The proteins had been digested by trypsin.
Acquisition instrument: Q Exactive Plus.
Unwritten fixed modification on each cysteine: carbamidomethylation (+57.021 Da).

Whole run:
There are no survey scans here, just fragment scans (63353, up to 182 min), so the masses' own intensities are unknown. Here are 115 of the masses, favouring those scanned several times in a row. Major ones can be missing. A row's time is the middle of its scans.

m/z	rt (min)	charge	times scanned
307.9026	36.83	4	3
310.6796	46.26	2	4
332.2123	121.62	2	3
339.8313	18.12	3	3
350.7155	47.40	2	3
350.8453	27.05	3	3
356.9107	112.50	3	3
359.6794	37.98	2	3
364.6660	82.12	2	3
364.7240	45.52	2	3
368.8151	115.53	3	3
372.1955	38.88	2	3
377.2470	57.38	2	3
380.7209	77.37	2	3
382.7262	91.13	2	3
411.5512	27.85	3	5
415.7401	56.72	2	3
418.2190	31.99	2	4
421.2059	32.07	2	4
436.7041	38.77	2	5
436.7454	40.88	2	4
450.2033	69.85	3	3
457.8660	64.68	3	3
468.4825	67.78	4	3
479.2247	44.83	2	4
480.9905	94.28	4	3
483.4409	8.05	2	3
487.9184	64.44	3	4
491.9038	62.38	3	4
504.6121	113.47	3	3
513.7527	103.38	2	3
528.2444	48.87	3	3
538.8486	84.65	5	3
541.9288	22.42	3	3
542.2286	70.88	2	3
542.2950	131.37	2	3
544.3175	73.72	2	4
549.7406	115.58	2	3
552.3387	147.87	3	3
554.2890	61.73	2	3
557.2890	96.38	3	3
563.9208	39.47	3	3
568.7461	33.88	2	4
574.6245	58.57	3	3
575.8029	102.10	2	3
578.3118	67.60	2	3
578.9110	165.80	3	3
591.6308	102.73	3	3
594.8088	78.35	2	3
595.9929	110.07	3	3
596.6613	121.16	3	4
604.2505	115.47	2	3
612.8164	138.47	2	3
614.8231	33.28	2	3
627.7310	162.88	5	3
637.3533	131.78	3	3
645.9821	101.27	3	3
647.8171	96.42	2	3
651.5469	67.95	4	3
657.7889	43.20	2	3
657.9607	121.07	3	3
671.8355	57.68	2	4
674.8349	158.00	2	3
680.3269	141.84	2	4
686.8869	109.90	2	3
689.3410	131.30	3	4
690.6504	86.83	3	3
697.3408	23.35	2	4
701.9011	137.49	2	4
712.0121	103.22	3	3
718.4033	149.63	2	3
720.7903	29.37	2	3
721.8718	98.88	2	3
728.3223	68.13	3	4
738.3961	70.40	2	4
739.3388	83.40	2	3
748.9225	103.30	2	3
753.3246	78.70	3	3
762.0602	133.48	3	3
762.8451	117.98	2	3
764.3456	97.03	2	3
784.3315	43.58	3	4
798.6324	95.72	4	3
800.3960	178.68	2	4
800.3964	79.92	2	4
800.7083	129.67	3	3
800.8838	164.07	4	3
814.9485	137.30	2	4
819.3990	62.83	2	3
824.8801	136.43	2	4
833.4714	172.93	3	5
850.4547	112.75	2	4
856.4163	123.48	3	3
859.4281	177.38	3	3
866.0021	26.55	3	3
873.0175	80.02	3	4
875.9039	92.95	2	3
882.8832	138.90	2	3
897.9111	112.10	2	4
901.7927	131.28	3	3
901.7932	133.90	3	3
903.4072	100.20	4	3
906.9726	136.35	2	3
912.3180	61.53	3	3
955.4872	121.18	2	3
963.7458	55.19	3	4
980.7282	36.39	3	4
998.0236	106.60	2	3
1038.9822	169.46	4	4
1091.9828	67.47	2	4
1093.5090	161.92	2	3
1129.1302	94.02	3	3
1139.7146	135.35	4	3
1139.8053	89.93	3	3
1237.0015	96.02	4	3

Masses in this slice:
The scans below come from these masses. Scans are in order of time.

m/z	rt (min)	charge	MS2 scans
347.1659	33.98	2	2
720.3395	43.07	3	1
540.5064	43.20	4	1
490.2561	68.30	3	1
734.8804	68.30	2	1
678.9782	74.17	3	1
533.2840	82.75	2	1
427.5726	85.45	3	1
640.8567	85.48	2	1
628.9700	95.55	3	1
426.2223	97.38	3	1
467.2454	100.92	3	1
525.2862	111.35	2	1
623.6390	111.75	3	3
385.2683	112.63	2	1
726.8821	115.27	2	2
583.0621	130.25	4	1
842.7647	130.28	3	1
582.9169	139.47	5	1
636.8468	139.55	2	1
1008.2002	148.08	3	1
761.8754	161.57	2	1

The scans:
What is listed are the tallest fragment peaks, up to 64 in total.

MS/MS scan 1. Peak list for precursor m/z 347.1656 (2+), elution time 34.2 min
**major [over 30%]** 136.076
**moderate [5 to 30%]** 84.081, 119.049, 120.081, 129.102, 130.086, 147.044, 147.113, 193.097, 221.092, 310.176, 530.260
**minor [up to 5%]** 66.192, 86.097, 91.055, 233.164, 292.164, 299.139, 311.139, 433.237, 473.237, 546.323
Match: none found

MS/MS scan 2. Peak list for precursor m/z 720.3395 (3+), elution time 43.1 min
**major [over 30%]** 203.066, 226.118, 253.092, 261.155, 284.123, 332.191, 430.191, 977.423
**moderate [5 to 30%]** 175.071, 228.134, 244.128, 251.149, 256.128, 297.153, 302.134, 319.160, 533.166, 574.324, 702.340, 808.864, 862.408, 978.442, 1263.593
Match: DSVQIHDTTGKDCQEIANK
Confidence in the match: firm
Peak labels:
* 175.071 = a2
* 203.066 = b2
* 228.134 = int. VQ
* 244.128 = y2-17
* 251.149 = int. IH
* 253.092 = int. HD
* 261.155 = y2
* 284.123 = b3-18
* 302.134 = b3
* 332.191 = y3
* 430.191 = b4
* 533.166 = int. DCQE
* 574.324 = y5
* 808.864 = y14^2
* 862.408 = y7
* 977.423 = y8
* 1263.593 = y11

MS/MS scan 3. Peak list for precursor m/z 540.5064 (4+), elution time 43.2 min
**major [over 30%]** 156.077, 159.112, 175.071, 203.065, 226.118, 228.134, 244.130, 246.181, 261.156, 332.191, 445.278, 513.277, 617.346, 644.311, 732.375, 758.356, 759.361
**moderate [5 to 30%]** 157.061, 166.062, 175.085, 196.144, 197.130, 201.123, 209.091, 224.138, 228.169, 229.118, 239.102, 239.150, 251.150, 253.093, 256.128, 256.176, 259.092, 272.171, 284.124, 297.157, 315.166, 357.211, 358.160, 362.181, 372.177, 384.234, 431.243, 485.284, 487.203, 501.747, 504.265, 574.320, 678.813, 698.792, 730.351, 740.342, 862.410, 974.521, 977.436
The same neutral mass as scan 2, at another charge and at about the same time. The peaks in common include scan 2's b2, y2, y3, y5, y7 and y8.
Match: DSVQIHDTTGKDCQEIANK
Confidence in the match: good
Peak labels:
* 175.071 = a2
* 203.065 = b2
* 244.130 = y2-17
* 261.156 = y2
* 284.124 = b3-18
* 315.166 = y3-17
* 332.191 = y3
* 445.278 = y4
* 574.320 = y5
* 740.342 = y13^2
* 862.410 = y7
* 977.436 = y8

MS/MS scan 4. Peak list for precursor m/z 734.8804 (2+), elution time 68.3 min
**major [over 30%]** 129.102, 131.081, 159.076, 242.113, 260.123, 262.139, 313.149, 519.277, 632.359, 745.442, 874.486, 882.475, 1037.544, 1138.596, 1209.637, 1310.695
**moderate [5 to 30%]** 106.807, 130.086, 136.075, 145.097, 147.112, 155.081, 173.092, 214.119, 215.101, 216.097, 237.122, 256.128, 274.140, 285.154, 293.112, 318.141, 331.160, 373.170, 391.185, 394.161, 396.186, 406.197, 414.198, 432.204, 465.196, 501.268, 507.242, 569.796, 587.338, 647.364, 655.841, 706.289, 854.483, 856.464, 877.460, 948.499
Match: SATATYELLKEDK
Confidence in the match: firm
Peak labels:
* 129.102 = y1-18
* 130.086 = y1-17
* 131.081 = a2
* 136.075 = imm(Y)
* 145.097 = int. AT-28
* 147.112 = y1
* 155.081 = int. AT-18
* 159.076 = b2
* 173.092 = int. AT
* 242.113 = b3-18
* 256.128 = int. TAT-18
* 260.123 = b3
* 262.139 = y2
* 274.140 = int. TAT
* 293.112 = int. YE
* 313.149 = b4-18
* 331.160 = b4
* 373.170 = y3-18
* 391.185 = y3
* 394.161 = int. TYE
* 406.197 = int. YEL
* 414.198 = b5-18
* 432.204 = b5
* 465.196 = int. ATYE
* 501.268 = y4-18
* 507.242 = int. TYEL
* 519.277 = y4
* 569.796 = y9^2
* 632.359 = y5
* 655.841 = y11^2
* 745.442 = y6
* 874.486 = y7
* 1037.544 = y8
* 1138.596 = y9
* 1209.637 = y10

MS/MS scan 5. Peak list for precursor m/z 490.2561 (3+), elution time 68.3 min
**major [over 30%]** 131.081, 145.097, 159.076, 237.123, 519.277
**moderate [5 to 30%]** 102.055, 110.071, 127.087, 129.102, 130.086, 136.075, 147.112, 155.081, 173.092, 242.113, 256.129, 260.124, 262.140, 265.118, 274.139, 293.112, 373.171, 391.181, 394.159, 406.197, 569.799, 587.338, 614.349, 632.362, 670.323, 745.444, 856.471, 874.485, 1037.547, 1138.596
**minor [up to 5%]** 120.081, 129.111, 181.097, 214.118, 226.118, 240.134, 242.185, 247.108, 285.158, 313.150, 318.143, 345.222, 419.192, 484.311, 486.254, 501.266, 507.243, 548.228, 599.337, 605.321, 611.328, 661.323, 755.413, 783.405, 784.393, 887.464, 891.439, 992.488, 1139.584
The same neutral mass as scan 4, in a different charge state and at about the same time. Recurring here: scan 4's y3, y4, y5, y6, y7, y8, y9 and y9^2.
Match: SATATYELLKEDK
Confidence in the match: firm
Peak labels:
* 102.055 = imm(E)
* 129.102 = y1-18
* 130.086 = y1-17
* 131.081 = a2
* 136.075 = imm(Y)
* 145.097 = int. AT-28
* 147.112 = y1
* 155.081 = int. AT-18
* 159.076 = b2
* 173.092 = int. AT
* 237.123 = int. TY-28
* 242.113 = b3-18
* 242.185 = int. LK
* 247.108 = int. TY-18
* 256.129 = int. TAT-18
* 260.124 = b3
* 262.140 = y2
* 265.118 = int. TY
* 274.139 = int. TAT
* 293.112 = int. YE
* 313.150 = b4-18
* 373.171 = y3-18
* 391.181 = y3
* 394.159 = int. TYE
* 406.197 = int. YEL
* 484.311 = int. ELLK
* 486.254 = int. LKED
* 501.266 = y4-18
* 507.243 = int. TYEL
* 519.277 = y4
* 569.799 = y9^2
* 605.321 = y10^2
* 614.349 = y5-18
* 632.362 = y5
* 745.444 = y6
* 856.471 = y7-18
* 874.485 = y7
* 1037.547 = y8
* 1138.596 = y9

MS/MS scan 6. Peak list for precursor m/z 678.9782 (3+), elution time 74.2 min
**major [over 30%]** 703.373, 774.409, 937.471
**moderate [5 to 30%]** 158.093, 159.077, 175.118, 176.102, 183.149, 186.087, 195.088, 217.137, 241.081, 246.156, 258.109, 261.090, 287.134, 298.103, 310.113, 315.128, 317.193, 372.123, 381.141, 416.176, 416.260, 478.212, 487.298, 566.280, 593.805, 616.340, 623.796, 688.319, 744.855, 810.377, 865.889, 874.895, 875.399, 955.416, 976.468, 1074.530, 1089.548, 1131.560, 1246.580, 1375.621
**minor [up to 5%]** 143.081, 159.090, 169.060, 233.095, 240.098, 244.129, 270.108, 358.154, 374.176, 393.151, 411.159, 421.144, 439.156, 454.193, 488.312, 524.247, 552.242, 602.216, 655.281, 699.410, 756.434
Match: TGQEMIEDGHYASEAVAAR
Confidence in the match: firm
Peak labels:
* 143.081 = int. AA
* 158.093 = y1-17
* 159.077 = b2
* 175.118 = y1
* 186.087 = int. GQ
* 195.088 = int. GH
* 233.095 = int. EM-28
* 240.098 = int. QE-18
* 246.156 = y2
* 258.109 = int. QE
* 261.090 = int. EM
* 270.108 = b3-17
* 287.134 = b3
* 310.113 = int. DGH
* 315.128 = int. GQE
* 317.193 = y3
* 374.176 = int. EMI
* 416.176 = b4
* 416.260 = y4
* 439.156 = int. EDGH
* 487.298 = y5
* 566.280 = y11^2
* 616.340 = y6
* 623.796 = y12^2
* 688.319 = y13^2
* 703.373 = y7
* 744.855 = y14^2
* 774.409 = y8
* 810.377 = y15^2
* 865.889 = y16-18^2
* 874.895 = y16^2
* 875.399 = y16^2 M+1
* 937.471 = y9
* 1074.530 = y10
* 1131.560 = y11
* 1246.580 = y12
* 1375.621 = y13

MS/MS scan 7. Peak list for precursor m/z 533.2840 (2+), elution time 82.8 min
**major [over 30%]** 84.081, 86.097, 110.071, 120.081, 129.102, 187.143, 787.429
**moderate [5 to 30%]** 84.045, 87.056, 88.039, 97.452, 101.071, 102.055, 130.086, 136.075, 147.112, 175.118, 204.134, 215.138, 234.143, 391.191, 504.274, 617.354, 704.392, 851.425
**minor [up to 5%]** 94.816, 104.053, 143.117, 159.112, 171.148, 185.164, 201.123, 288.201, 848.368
Match: TIM(ox)SILSER
Confidence in the match: firm
Peak labels:
* 84.045 = imm(E-18)
* 86.097 = imm(L/I)
* 102.055 = imm(E)
* 104.053 = imm(M)
* 175.118 = y1
* 187.143 = a2
* 201.123 = int. SI
* 215.138 = b2
* 391.191 = y3
* 504.274 = y4
* 617.354 = y5
* 704.392 = y6
* 787.429 = y7-64
* 851.425 = y7

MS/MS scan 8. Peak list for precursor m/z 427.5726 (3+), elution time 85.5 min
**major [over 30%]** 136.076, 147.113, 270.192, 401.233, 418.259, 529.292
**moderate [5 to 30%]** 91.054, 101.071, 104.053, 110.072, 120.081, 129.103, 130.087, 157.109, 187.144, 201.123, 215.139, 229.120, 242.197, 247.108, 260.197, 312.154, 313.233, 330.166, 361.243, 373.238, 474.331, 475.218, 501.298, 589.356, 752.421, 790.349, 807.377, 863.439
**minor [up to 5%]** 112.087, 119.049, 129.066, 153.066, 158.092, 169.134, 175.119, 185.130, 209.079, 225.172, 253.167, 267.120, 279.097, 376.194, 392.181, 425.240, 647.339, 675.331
Match: RLMQYDITIK
Confidence in the match: firm
Peak labels:
* 101.071 = imm(Q)
* 104.053 = imm(M)
* 112.087 = imm(R-17)
* 129.103 = y1-18
* 130.087 = y1-17
* 136.076 = imm(Y)
* 147.113 = y1
* 187.144 = int. IT-28
* 201.123 = b3^2
* 215.139 = int. IT
* 229.120 = int. DI
* 242.197 = a2
* 253.167 = b2-17
* 260.197 = y2
* 270.192 = b2
* 279.097 = int. YD
* 312.154 = int. DIT-18
* 330.166 = int. DIT
* 361.243 = y3
* 373.238 = a3
* 392.181 = int. YDI
* 401.233 = b3
* 474.331 = y4
* 501.298 = a4
* 529.292 = b4
* 589.356 = y5
* 675.331 = b5-17
* 752.421 = y6
* 790.349 = b6-17
* 807.377 = b6

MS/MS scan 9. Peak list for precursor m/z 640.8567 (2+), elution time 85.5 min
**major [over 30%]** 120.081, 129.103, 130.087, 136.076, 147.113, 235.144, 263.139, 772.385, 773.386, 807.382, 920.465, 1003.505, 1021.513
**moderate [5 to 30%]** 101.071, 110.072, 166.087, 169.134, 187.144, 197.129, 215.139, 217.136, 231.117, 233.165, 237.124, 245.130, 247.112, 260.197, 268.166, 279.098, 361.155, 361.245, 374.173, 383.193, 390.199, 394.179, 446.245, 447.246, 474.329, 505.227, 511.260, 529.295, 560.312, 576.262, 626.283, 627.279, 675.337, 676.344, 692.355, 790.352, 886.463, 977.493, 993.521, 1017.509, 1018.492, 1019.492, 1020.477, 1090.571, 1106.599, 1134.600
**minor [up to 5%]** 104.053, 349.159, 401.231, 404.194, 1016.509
Same neutral mass as scan 8, at another charge and at about the same time. Shared peaks include that scan's b3, b4, b6, y1, y2, y3 and y4.
Match: RLMQYDITIK
Confidence in the match: firm
Peak labels:
* 101.071 = imm(Q)
* 104.053 = imm(M)
* 129.103 = y1-18
* 130.087 = y1-17
* 136.076 = imm(Y)
* 147.113 = y1
* 187.144 = int. IT-28
* 197.129 = int. IT-18
* 215.139 = int. IT
* 217.136 = int. LM-28
* 245.130 = int. LM
* 260.197 = y2
* 279.098 = int. YD
* 361.245 = y3
* 401.231 = b3
* 404.194 = b6^2
* 474.329 = y4
* 511.260 = b8^2
* 529.295 = b4
* 692.355 = b5
* 790.352 = b6-17
* 807.382 = b6
* 920.465 = b7
* 993.521 = a8
* 1003.505 = b8-18
* 1021.513 = b8
* 1106.599 = y9-18
* 1134.600 = b9
Likely co-fragmented peptide: YVMLPVADQDK, charge 2, m/z 639.82; its peaks: b2 263.139, y3 390.199, b3 394.179, y4 505.227, y5 576.262, y7 772.385, y9 1016.509, b9 1017.509

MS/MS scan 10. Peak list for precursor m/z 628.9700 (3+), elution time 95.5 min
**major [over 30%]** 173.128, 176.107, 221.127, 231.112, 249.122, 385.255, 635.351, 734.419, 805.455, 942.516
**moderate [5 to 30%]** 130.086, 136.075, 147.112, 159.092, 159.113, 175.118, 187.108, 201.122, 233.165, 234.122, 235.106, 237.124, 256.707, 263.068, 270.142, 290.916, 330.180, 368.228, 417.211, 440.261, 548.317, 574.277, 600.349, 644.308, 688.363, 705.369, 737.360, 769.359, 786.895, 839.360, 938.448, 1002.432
Match: FTVSVDM(ox)M(ox)HAVSYPLR
Confidence in the match: firm
Peak labels:
* 136.075 = imm(Y)
* 159.113 = int. VS-28
* 173.128 = int. TV-28
* 175.118 = y1
* 187.108 = int. VS
* 201.122 = int. TV
* 221.127 = a2
* 231.112 = b2-18
* 249.122 = b2
* 263.068 = int. DM(ox)
* 330.180 = b3-18
* 368.228 = y3-17
* 385.255 = y3
* 417.211 = b4-18
* 548.317 = y4
* 635.351 = y5
* 734.419 = y6
* 737.360 = y13-64^2
* 769.359 = y13^2
* 805.455 = y7
* 942.516 = y8

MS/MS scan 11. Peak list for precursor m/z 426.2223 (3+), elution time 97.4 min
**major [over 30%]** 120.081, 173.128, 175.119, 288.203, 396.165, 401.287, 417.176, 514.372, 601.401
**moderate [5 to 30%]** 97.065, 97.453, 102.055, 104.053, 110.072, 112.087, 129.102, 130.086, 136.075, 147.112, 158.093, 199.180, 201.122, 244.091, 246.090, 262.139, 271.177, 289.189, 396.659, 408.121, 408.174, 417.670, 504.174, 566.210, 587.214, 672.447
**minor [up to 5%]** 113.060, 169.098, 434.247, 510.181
Match: MNEETASLLLR
Confidence in the match: firm
Peak labels:
* 102.055 = imm(E)
* 104.053 = imm(M)
* 112.087 = imm(R-17)
* 158.093 = y1-17
* 173.128 = int. SL-28
* 175.119 = y1
* 201.122 = int. SL
* 244.091 = int. NE
* 246.090 = b2
* 271.177 = y2-17
* 288.203 = y2
* 401.287 = y3
* 504.174 = b4
* 514.372 = y4
* 587.214 = b5-18
* 601.401 = y5

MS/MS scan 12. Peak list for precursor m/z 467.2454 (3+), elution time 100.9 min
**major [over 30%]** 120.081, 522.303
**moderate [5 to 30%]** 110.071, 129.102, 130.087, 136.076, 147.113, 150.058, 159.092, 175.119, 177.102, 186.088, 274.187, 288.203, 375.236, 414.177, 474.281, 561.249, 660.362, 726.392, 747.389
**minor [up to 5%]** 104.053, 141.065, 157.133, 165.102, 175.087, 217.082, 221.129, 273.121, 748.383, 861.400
Match: TKTDDIGFFTVR
Confidence in the match: firm
Peak labels:
* 120.081 = imm(F)
* 175.119 = y1
* 217.082 = int. TD
* 274.187 = y2
* 375.236 = y3
* 522.303 = y4
* 561.249 = b5
* 726.392 = y6
* 861.400 = b8-17

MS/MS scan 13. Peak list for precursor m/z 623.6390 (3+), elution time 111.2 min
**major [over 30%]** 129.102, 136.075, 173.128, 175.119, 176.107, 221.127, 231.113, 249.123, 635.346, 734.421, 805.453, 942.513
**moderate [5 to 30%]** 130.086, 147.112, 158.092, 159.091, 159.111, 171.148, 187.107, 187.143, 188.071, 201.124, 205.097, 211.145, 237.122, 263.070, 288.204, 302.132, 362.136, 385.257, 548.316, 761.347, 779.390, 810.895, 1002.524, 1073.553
Compared with scan 10, this peptide measures about 15.99 Da lighter. The peaks in common include scan 10's b2, y1, y3, y4, y5, y6, y7 and y8.
Match: FTVSVDM(ox)MHAVSYPLR
Confidence in the match: good
Peak labels:
* 136.075 = imm(Y)
* 158.092 = y1-17
* 159.111 = int. VS-28
* 173.128 = int. TV-28
* 175.119 = y1
* 187.107 = int. VS
* 201.124 = int. TV
* 211.145 = int. PL
* 221.127 = a2
* 231.113 = b2-18
* 249.123 = b2
* 263.070 = int. DM(ox)
* 288.204 = y2
* 302.132 = int. SVD
* 362.136 = int. VDM(ox)
* 385.257 = y3
* 548.316 = y4
* 635.346 = y5
* 734.421 = y6
* 805.453 = y7
* 810.895 = y14^2
* 942.513 = y8
* 1073.553 = y9

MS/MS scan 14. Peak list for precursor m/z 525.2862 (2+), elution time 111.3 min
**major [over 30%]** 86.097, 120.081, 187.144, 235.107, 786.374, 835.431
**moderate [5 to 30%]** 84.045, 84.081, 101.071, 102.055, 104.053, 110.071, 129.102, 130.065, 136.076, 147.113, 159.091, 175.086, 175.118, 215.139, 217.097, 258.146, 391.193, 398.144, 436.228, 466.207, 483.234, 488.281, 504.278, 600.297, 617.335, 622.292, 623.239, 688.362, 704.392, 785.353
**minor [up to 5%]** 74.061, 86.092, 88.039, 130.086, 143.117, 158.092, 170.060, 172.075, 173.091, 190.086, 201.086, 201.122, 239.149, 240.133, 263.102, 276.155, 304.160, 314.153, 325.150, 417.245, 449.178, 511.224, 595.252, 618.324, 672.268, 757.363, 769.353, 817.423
Against scan 7, this peptide measures about 16.00 Da lighter. The peaks in common include that scan's b2, y1, y3, y4 and y6. Moved by the same mass: that scan's y7 to 835.431.
Match: TIMSILSER
Confidence in the match: firm
Peak labels:
* 74.061 = a1
* 84.045 = imm(E-18)
* 86.097 = imm(L/I)
* 102.055 = imm(E)
* 104.053 = imm(M)
* 158.092 = y1-17
* 175.118 = y1
* 187.144 = a2
* 215.139 = b2
* 304.160 = y2
* 391.193 = y3
* 504.278 = y4
* 704.392 = y6
* 817.423 = y7-18
* 835.431 = y7
Likely co-fragmented peptide: IGGHGAEYVAEALER, charge 3, m/z 524.60; its peaks: y3 417.245, y4 488.281, b7 622.292, y6 688.362, b8 785.353

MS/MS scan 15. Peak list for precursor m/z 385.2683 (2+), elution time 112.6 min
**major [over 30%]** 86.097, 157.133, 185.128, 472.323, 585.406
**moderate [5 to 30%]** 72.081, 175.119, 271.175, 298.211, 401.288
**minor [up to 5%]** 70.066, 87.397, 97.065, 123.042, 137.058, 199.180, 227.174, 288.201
Match: ALIALLR
Confidence in the match: good
Close rivals: ALLAILR (speculative)
Leucine and isoleucine cannot be told apart here.
Peak labels (top candidate):
* 86.097 = imm(L/I)
* 157.133 = a2
* 175.119 = y1
* 185.128 = b2
* 199.180 = int. LI-28
* 227.174 = int. LI
* 271.175 = y2-17
* 288.201 = y2
* 298.211 = b3
* 401.288 = y3
* 472.323 = y4
* 585.406 = y5

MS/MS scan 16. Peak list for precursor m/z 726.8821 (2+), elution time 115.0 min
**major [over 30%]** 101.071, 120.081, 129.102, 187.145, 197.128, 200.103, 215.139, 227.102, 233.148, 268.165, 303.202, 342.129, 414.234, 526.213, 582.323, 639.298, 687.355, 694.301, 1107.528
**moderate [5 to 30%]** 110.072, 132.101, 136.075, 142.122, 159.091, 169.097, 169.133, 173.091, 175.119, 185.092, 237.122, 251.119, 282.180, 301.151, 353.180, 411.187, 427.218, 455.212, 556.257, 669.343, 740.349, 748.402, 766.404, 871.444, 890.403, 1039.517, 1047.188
Match: LTAQPAPSPEDLTL
Confidence in the match: firm
Peak labels:
* 101.071 = imm(Q)
* 132.101 = y1
* 169.097 = int. PA
* 173.091 = int. TA
* 185.092 = int. PS
* 187.145 = a2
* 197.128 = b2-18
* 200.103 = int. AQ
* 215.139 = b2
* 227.102 = int. PE
* 233.148 = y2
* 268.165 = b3-18
* 301.151 = int. TAQ
* 342.129 = int. PED
* 353.180 = int. PAPS
* 411.187 = int. PSPE
* 414.234 = b4
* 455.212 = int. PEDL
* 526.213 = int. PSPED
* 556.257 = int. PEDLT
* 582.323 = b6
* 639.298 = int. PSPEDL
* 669.343 = y6-18
* 687.355 = y6
* 748.402 = b8-18
* 766.404 = b8
* 871.444 = y8
* 1039.517 = y10
* 1107.528 = b11

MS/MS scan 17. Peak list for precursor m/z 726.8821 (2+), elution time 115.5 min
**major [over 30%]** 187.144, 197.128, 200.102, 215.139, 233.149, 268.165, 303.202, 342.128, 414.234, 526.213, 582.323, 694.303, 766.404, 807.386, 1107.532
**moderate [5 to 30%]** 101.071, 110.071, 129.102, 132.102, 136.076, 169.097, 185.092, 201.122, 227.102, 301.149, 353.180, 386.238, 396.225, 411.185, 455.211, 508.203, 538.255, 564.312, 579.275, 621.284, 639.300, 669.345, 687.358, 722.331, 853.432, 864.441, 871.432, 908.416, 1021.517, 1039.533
Same precursor as scan 16. Recurring here: scan 16's b6, b8, b11, y1, y2, y6, y8 and y10.
Match: LTAQPAPSPEDLTL
Confidence in the match: firm
Peak labels:
* 101.071 = imm(Q)
* 132.102 = y1
* 169.097 = int. PA
* 185.092 = int. PS
* 187.144 = a2
* 197.128 = b2-18
* 200.102 = int. AQ
* 215.139 = b2
* 227.102 = int. PE
* 233.149 = y2
* 268.165 = b3-18
* 301.149 = int. TAQ
* 342.128 = int. PED
* 353.180 = int. PAPS
* 386.238 = a4
* 396.225 = b4-18
* 411.185 = int. PSPE
* 414.234 = b4
* 455.211 = int. PEDL
* 526.213 = int. PSPED
* 564.312 = b6-18
* 579.275 = int. PAPSPE
* 582.323 = b6
* 639.300 = int. PSPEDL
* 669.345 = y6-18
* 687.358 = y6
* 766.404 = b8
* 853.432 = y8-18
* 871.432 = y8
* 1021.517 = y10-18
* 1039.533 = y10
* 1107.532 = b11

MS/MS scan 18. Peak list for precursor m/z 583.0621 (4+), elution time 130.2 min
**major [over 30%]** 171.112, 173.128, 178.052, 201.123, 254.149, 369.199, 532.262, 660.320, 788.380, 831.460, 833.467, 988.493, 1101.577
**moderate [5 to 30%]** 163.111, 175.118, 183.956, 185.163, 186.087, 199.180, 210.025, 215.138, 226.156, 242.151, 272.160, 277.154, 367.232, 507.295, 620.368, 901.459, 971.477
Match: GLTPGVIYEGQLISIQQYGHR
Confidence in the match: firm
Peak labels:
* 171.112 = b2
* 173.128 = int. IS-28
* 175.118 = y1
* 186.087 = int. GQ
* 201.123 = int. IS
* 215.138 = int. LT
* 242.151 = int. QL
* 254.149 = b3-18
* 272.160 = b3
* 277.154 = int. IY
* 367.232 = int. PGVI
* 369.199 = y3
* 507.295 = b6-18
* 532.262 = y4
* 660.320 = y5
* 788.380 = y6
* 901.459 = y7
* 988.493 = y8
* 1101.577 = y9

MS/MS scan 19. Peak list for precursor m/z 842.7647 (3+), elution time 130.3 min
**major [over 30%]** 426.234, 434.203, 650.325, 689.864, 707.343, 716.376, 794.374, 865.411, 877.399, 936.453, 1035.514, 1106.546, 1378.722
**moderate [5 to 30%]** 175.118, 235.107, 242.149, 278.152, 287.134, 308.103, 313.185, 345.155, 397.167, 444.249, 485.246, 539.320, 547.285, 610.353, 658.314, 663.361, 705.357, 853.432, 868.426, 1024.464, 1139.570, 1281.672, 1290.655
Match: FSQALQLGDSTPPFLAHPNVQMK
Confidence in the match: good
Peak labels:
* 235.107 = b2
* 278.152 = y2
* 287.134 = int. SQA
* 313.185 = int. QAL
* 345.155 = b3-18
* 434.203 = b4
* 547.285 = b5
* 658.314 = b6-17
* 663.361 = int. PPFLAH
* 689.864 = y12^2
* 716.376 = y6
* 853.432 = y7
* 1281.672 = y11
* 1378.722 = y12

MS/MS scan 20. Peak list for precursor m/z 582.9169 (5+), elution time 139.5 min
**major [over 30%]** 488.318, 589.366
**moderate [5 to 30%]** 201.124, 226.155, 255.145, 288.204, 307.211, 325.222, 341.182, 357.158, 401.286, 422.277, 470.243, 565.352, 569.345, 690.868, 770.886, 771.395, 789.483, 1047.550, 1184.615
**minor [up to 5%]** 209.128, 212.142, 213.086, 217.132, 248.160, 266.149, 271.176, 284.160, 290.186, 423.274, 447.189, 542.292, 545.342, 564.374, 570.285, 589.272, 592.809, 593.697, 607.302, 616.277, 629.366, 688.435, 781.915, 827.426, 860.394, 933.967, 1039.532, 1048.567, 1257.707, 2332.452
Match: KPVPFSDYIHPVCLPDKQTVTSLLR
Confidence in the match: firm
Peak labels:
* 201.124 = int. TV
* 209.128 = b2-17
* 213.086 = int. PD
* 226.155 = b2
* 271.176 = y2-17
* 288.204 = y2
* 307.211 = b3-18
* 325.222 = b3
* 341.182 = int. PDK
* 357.158 = int. PVC
* 401.286 = y3
* 422.277 = b4
* 447.189 = int. PFSD
* 470.243 = int. PVCL
* 488.318 = y4
* 569.345 = b5
* 570.285 = int. PDKQT
* 589.366 = y5
* 592.809 = b10^2
* 629.366 = y11^2
* 688.435 = y6
* 690.868 = b12^2
* 770.886 = b13^2
* 771.395 = b7
* 789.483 = y7
* 827.426 = b14^2
* 1047.550 = b9
* 1184.615 = b10
* 1257.707 = y11

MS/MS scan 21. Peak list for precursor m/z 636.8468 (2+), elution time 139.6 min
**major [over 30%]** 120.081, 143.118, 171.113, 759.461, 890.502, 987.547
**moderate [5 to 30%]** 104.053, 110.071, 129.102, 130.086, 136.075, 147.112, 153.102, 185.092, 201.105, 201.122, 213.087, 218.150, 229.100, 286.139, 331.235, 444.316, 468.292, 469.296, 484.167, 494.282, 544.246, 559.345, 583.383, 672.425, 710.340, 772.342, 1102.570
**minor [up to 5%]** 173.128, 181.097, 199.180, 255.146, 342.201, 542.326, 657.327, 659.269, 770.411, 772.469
Match: GIDPMSLDLLAK
Confidence in the match: firm
Peak labels:
* 104.053 = imm(M)
* 129.102 = y1-18
* 130.086 = y1-17
* 143.118 = a2
* 147.112 = y1
* 153.102 = b2-18
* 171.113 = b2
* 185.092 = int. DP-28
* 201.105 = int. PM-28
* 201.122 = y2-17
* 213.087 = int. DP
* 218.150 = y2
* 229.100 = int. PM
* 286.139 = b3
* 331.235 = y3
* 342.201 = int. LDL
* 444.316 = y4
* 494.282 = y9^2
* 544.246 = int. PMSLD
* 559.345 = y5
* 657.327 = int. PMSLDL
* 672.425 = y6
* 759.461 = y7
* 890.502 = y8
* 987.547 = y9
* 1102.570 = y10

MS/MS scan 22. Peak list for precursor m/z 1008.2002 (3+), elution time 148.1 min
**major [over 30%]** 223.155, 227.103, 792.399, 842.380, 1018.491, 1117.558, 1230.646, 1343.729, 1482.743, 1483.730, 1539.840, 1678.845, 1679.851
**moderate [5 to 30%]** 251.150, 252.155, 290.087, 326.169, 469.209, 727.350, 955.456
Match: none found

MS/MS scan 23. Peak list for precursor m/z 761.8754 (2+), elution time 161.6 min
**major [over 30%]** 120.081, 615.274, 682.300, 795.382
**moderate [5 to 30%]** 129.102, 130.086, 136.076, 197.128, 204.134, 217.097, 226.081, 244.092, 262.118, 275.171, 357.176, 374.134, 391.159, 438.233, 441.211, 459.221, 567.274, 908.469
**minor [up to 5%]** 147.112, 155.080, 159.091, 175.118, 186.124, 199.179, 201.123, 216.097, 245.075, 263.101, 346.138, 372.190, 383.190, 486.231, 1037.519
Match: (pyro)-QIFNELLDEYAGK
Confidence in the match: firm
Peak labels:
* 120.081 = imm(F)
* 129.102 = y1-18
* 130.086 = y1-17
* 136.076 = imm(Y)
* 147.112 = y1
* 186.124 = y2-18
* 197.128 = a2
* 204.134 = y2
* 216.097 = int. NE-28
* 226.081 = int. NE-18
* 244.092 = int. NE
* 245.075 = int. DE
* 262.118 = int. FN
* 275.171 = y3
* 357.176 = int. NEL
* 372.190 = b3
* 391.159 = int. FNE
* 438.233 = y4
* 486.231 = b4
* 567.274 = y5
* 615.274 = b5
* 682.300 = y6
* 795.382 = y7
* 908.469 = y8
* 1037.519 = y9

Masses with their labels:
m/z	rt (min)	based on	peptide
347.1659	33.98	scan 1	not assigned
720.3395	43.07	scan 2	DSVQIHDTTGKDCQEIANK
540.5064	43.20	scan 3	DSVQIHDTTGKDCQEIANK
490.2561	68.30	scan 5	SATATYELLKEDK
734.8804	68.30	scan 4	SATATYELLKEDK
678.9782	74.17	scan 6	TGQEMIEDGHYASEAVAAR
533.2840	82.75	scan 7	TIM(ox)SILSER
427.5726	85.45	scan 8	RLMQYDITIK
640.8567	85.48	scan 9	RLMQYDITIK
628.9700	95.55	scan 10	FTVSVDM(ox)M(ox)HAVSYPLR
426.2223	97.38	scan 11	MNEETASLLLR
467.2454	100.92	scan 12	TKTDDIGFFTVR
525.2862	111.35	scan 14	TIMSILSER
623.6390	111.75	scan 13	FTVSVDM(ox)MHAVSYPLR
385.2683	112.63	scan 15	ALIALLR
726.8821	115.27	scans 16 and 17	LTAQPAPSPEDLTL
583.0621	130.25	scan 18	GLTPGVIYEGQLISIQQYGHR
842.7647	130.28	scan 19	FSQALQLGDSTPPFLAHPNVQMK
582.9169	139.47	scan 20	KPVPFSDYIHPVCLPDKQTVTSLLR
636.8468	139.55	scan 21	GIDPMSLDLLAK
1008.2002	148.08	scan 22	not assigned
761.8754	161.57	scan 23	(pyro)-QIFNELLDEYAGK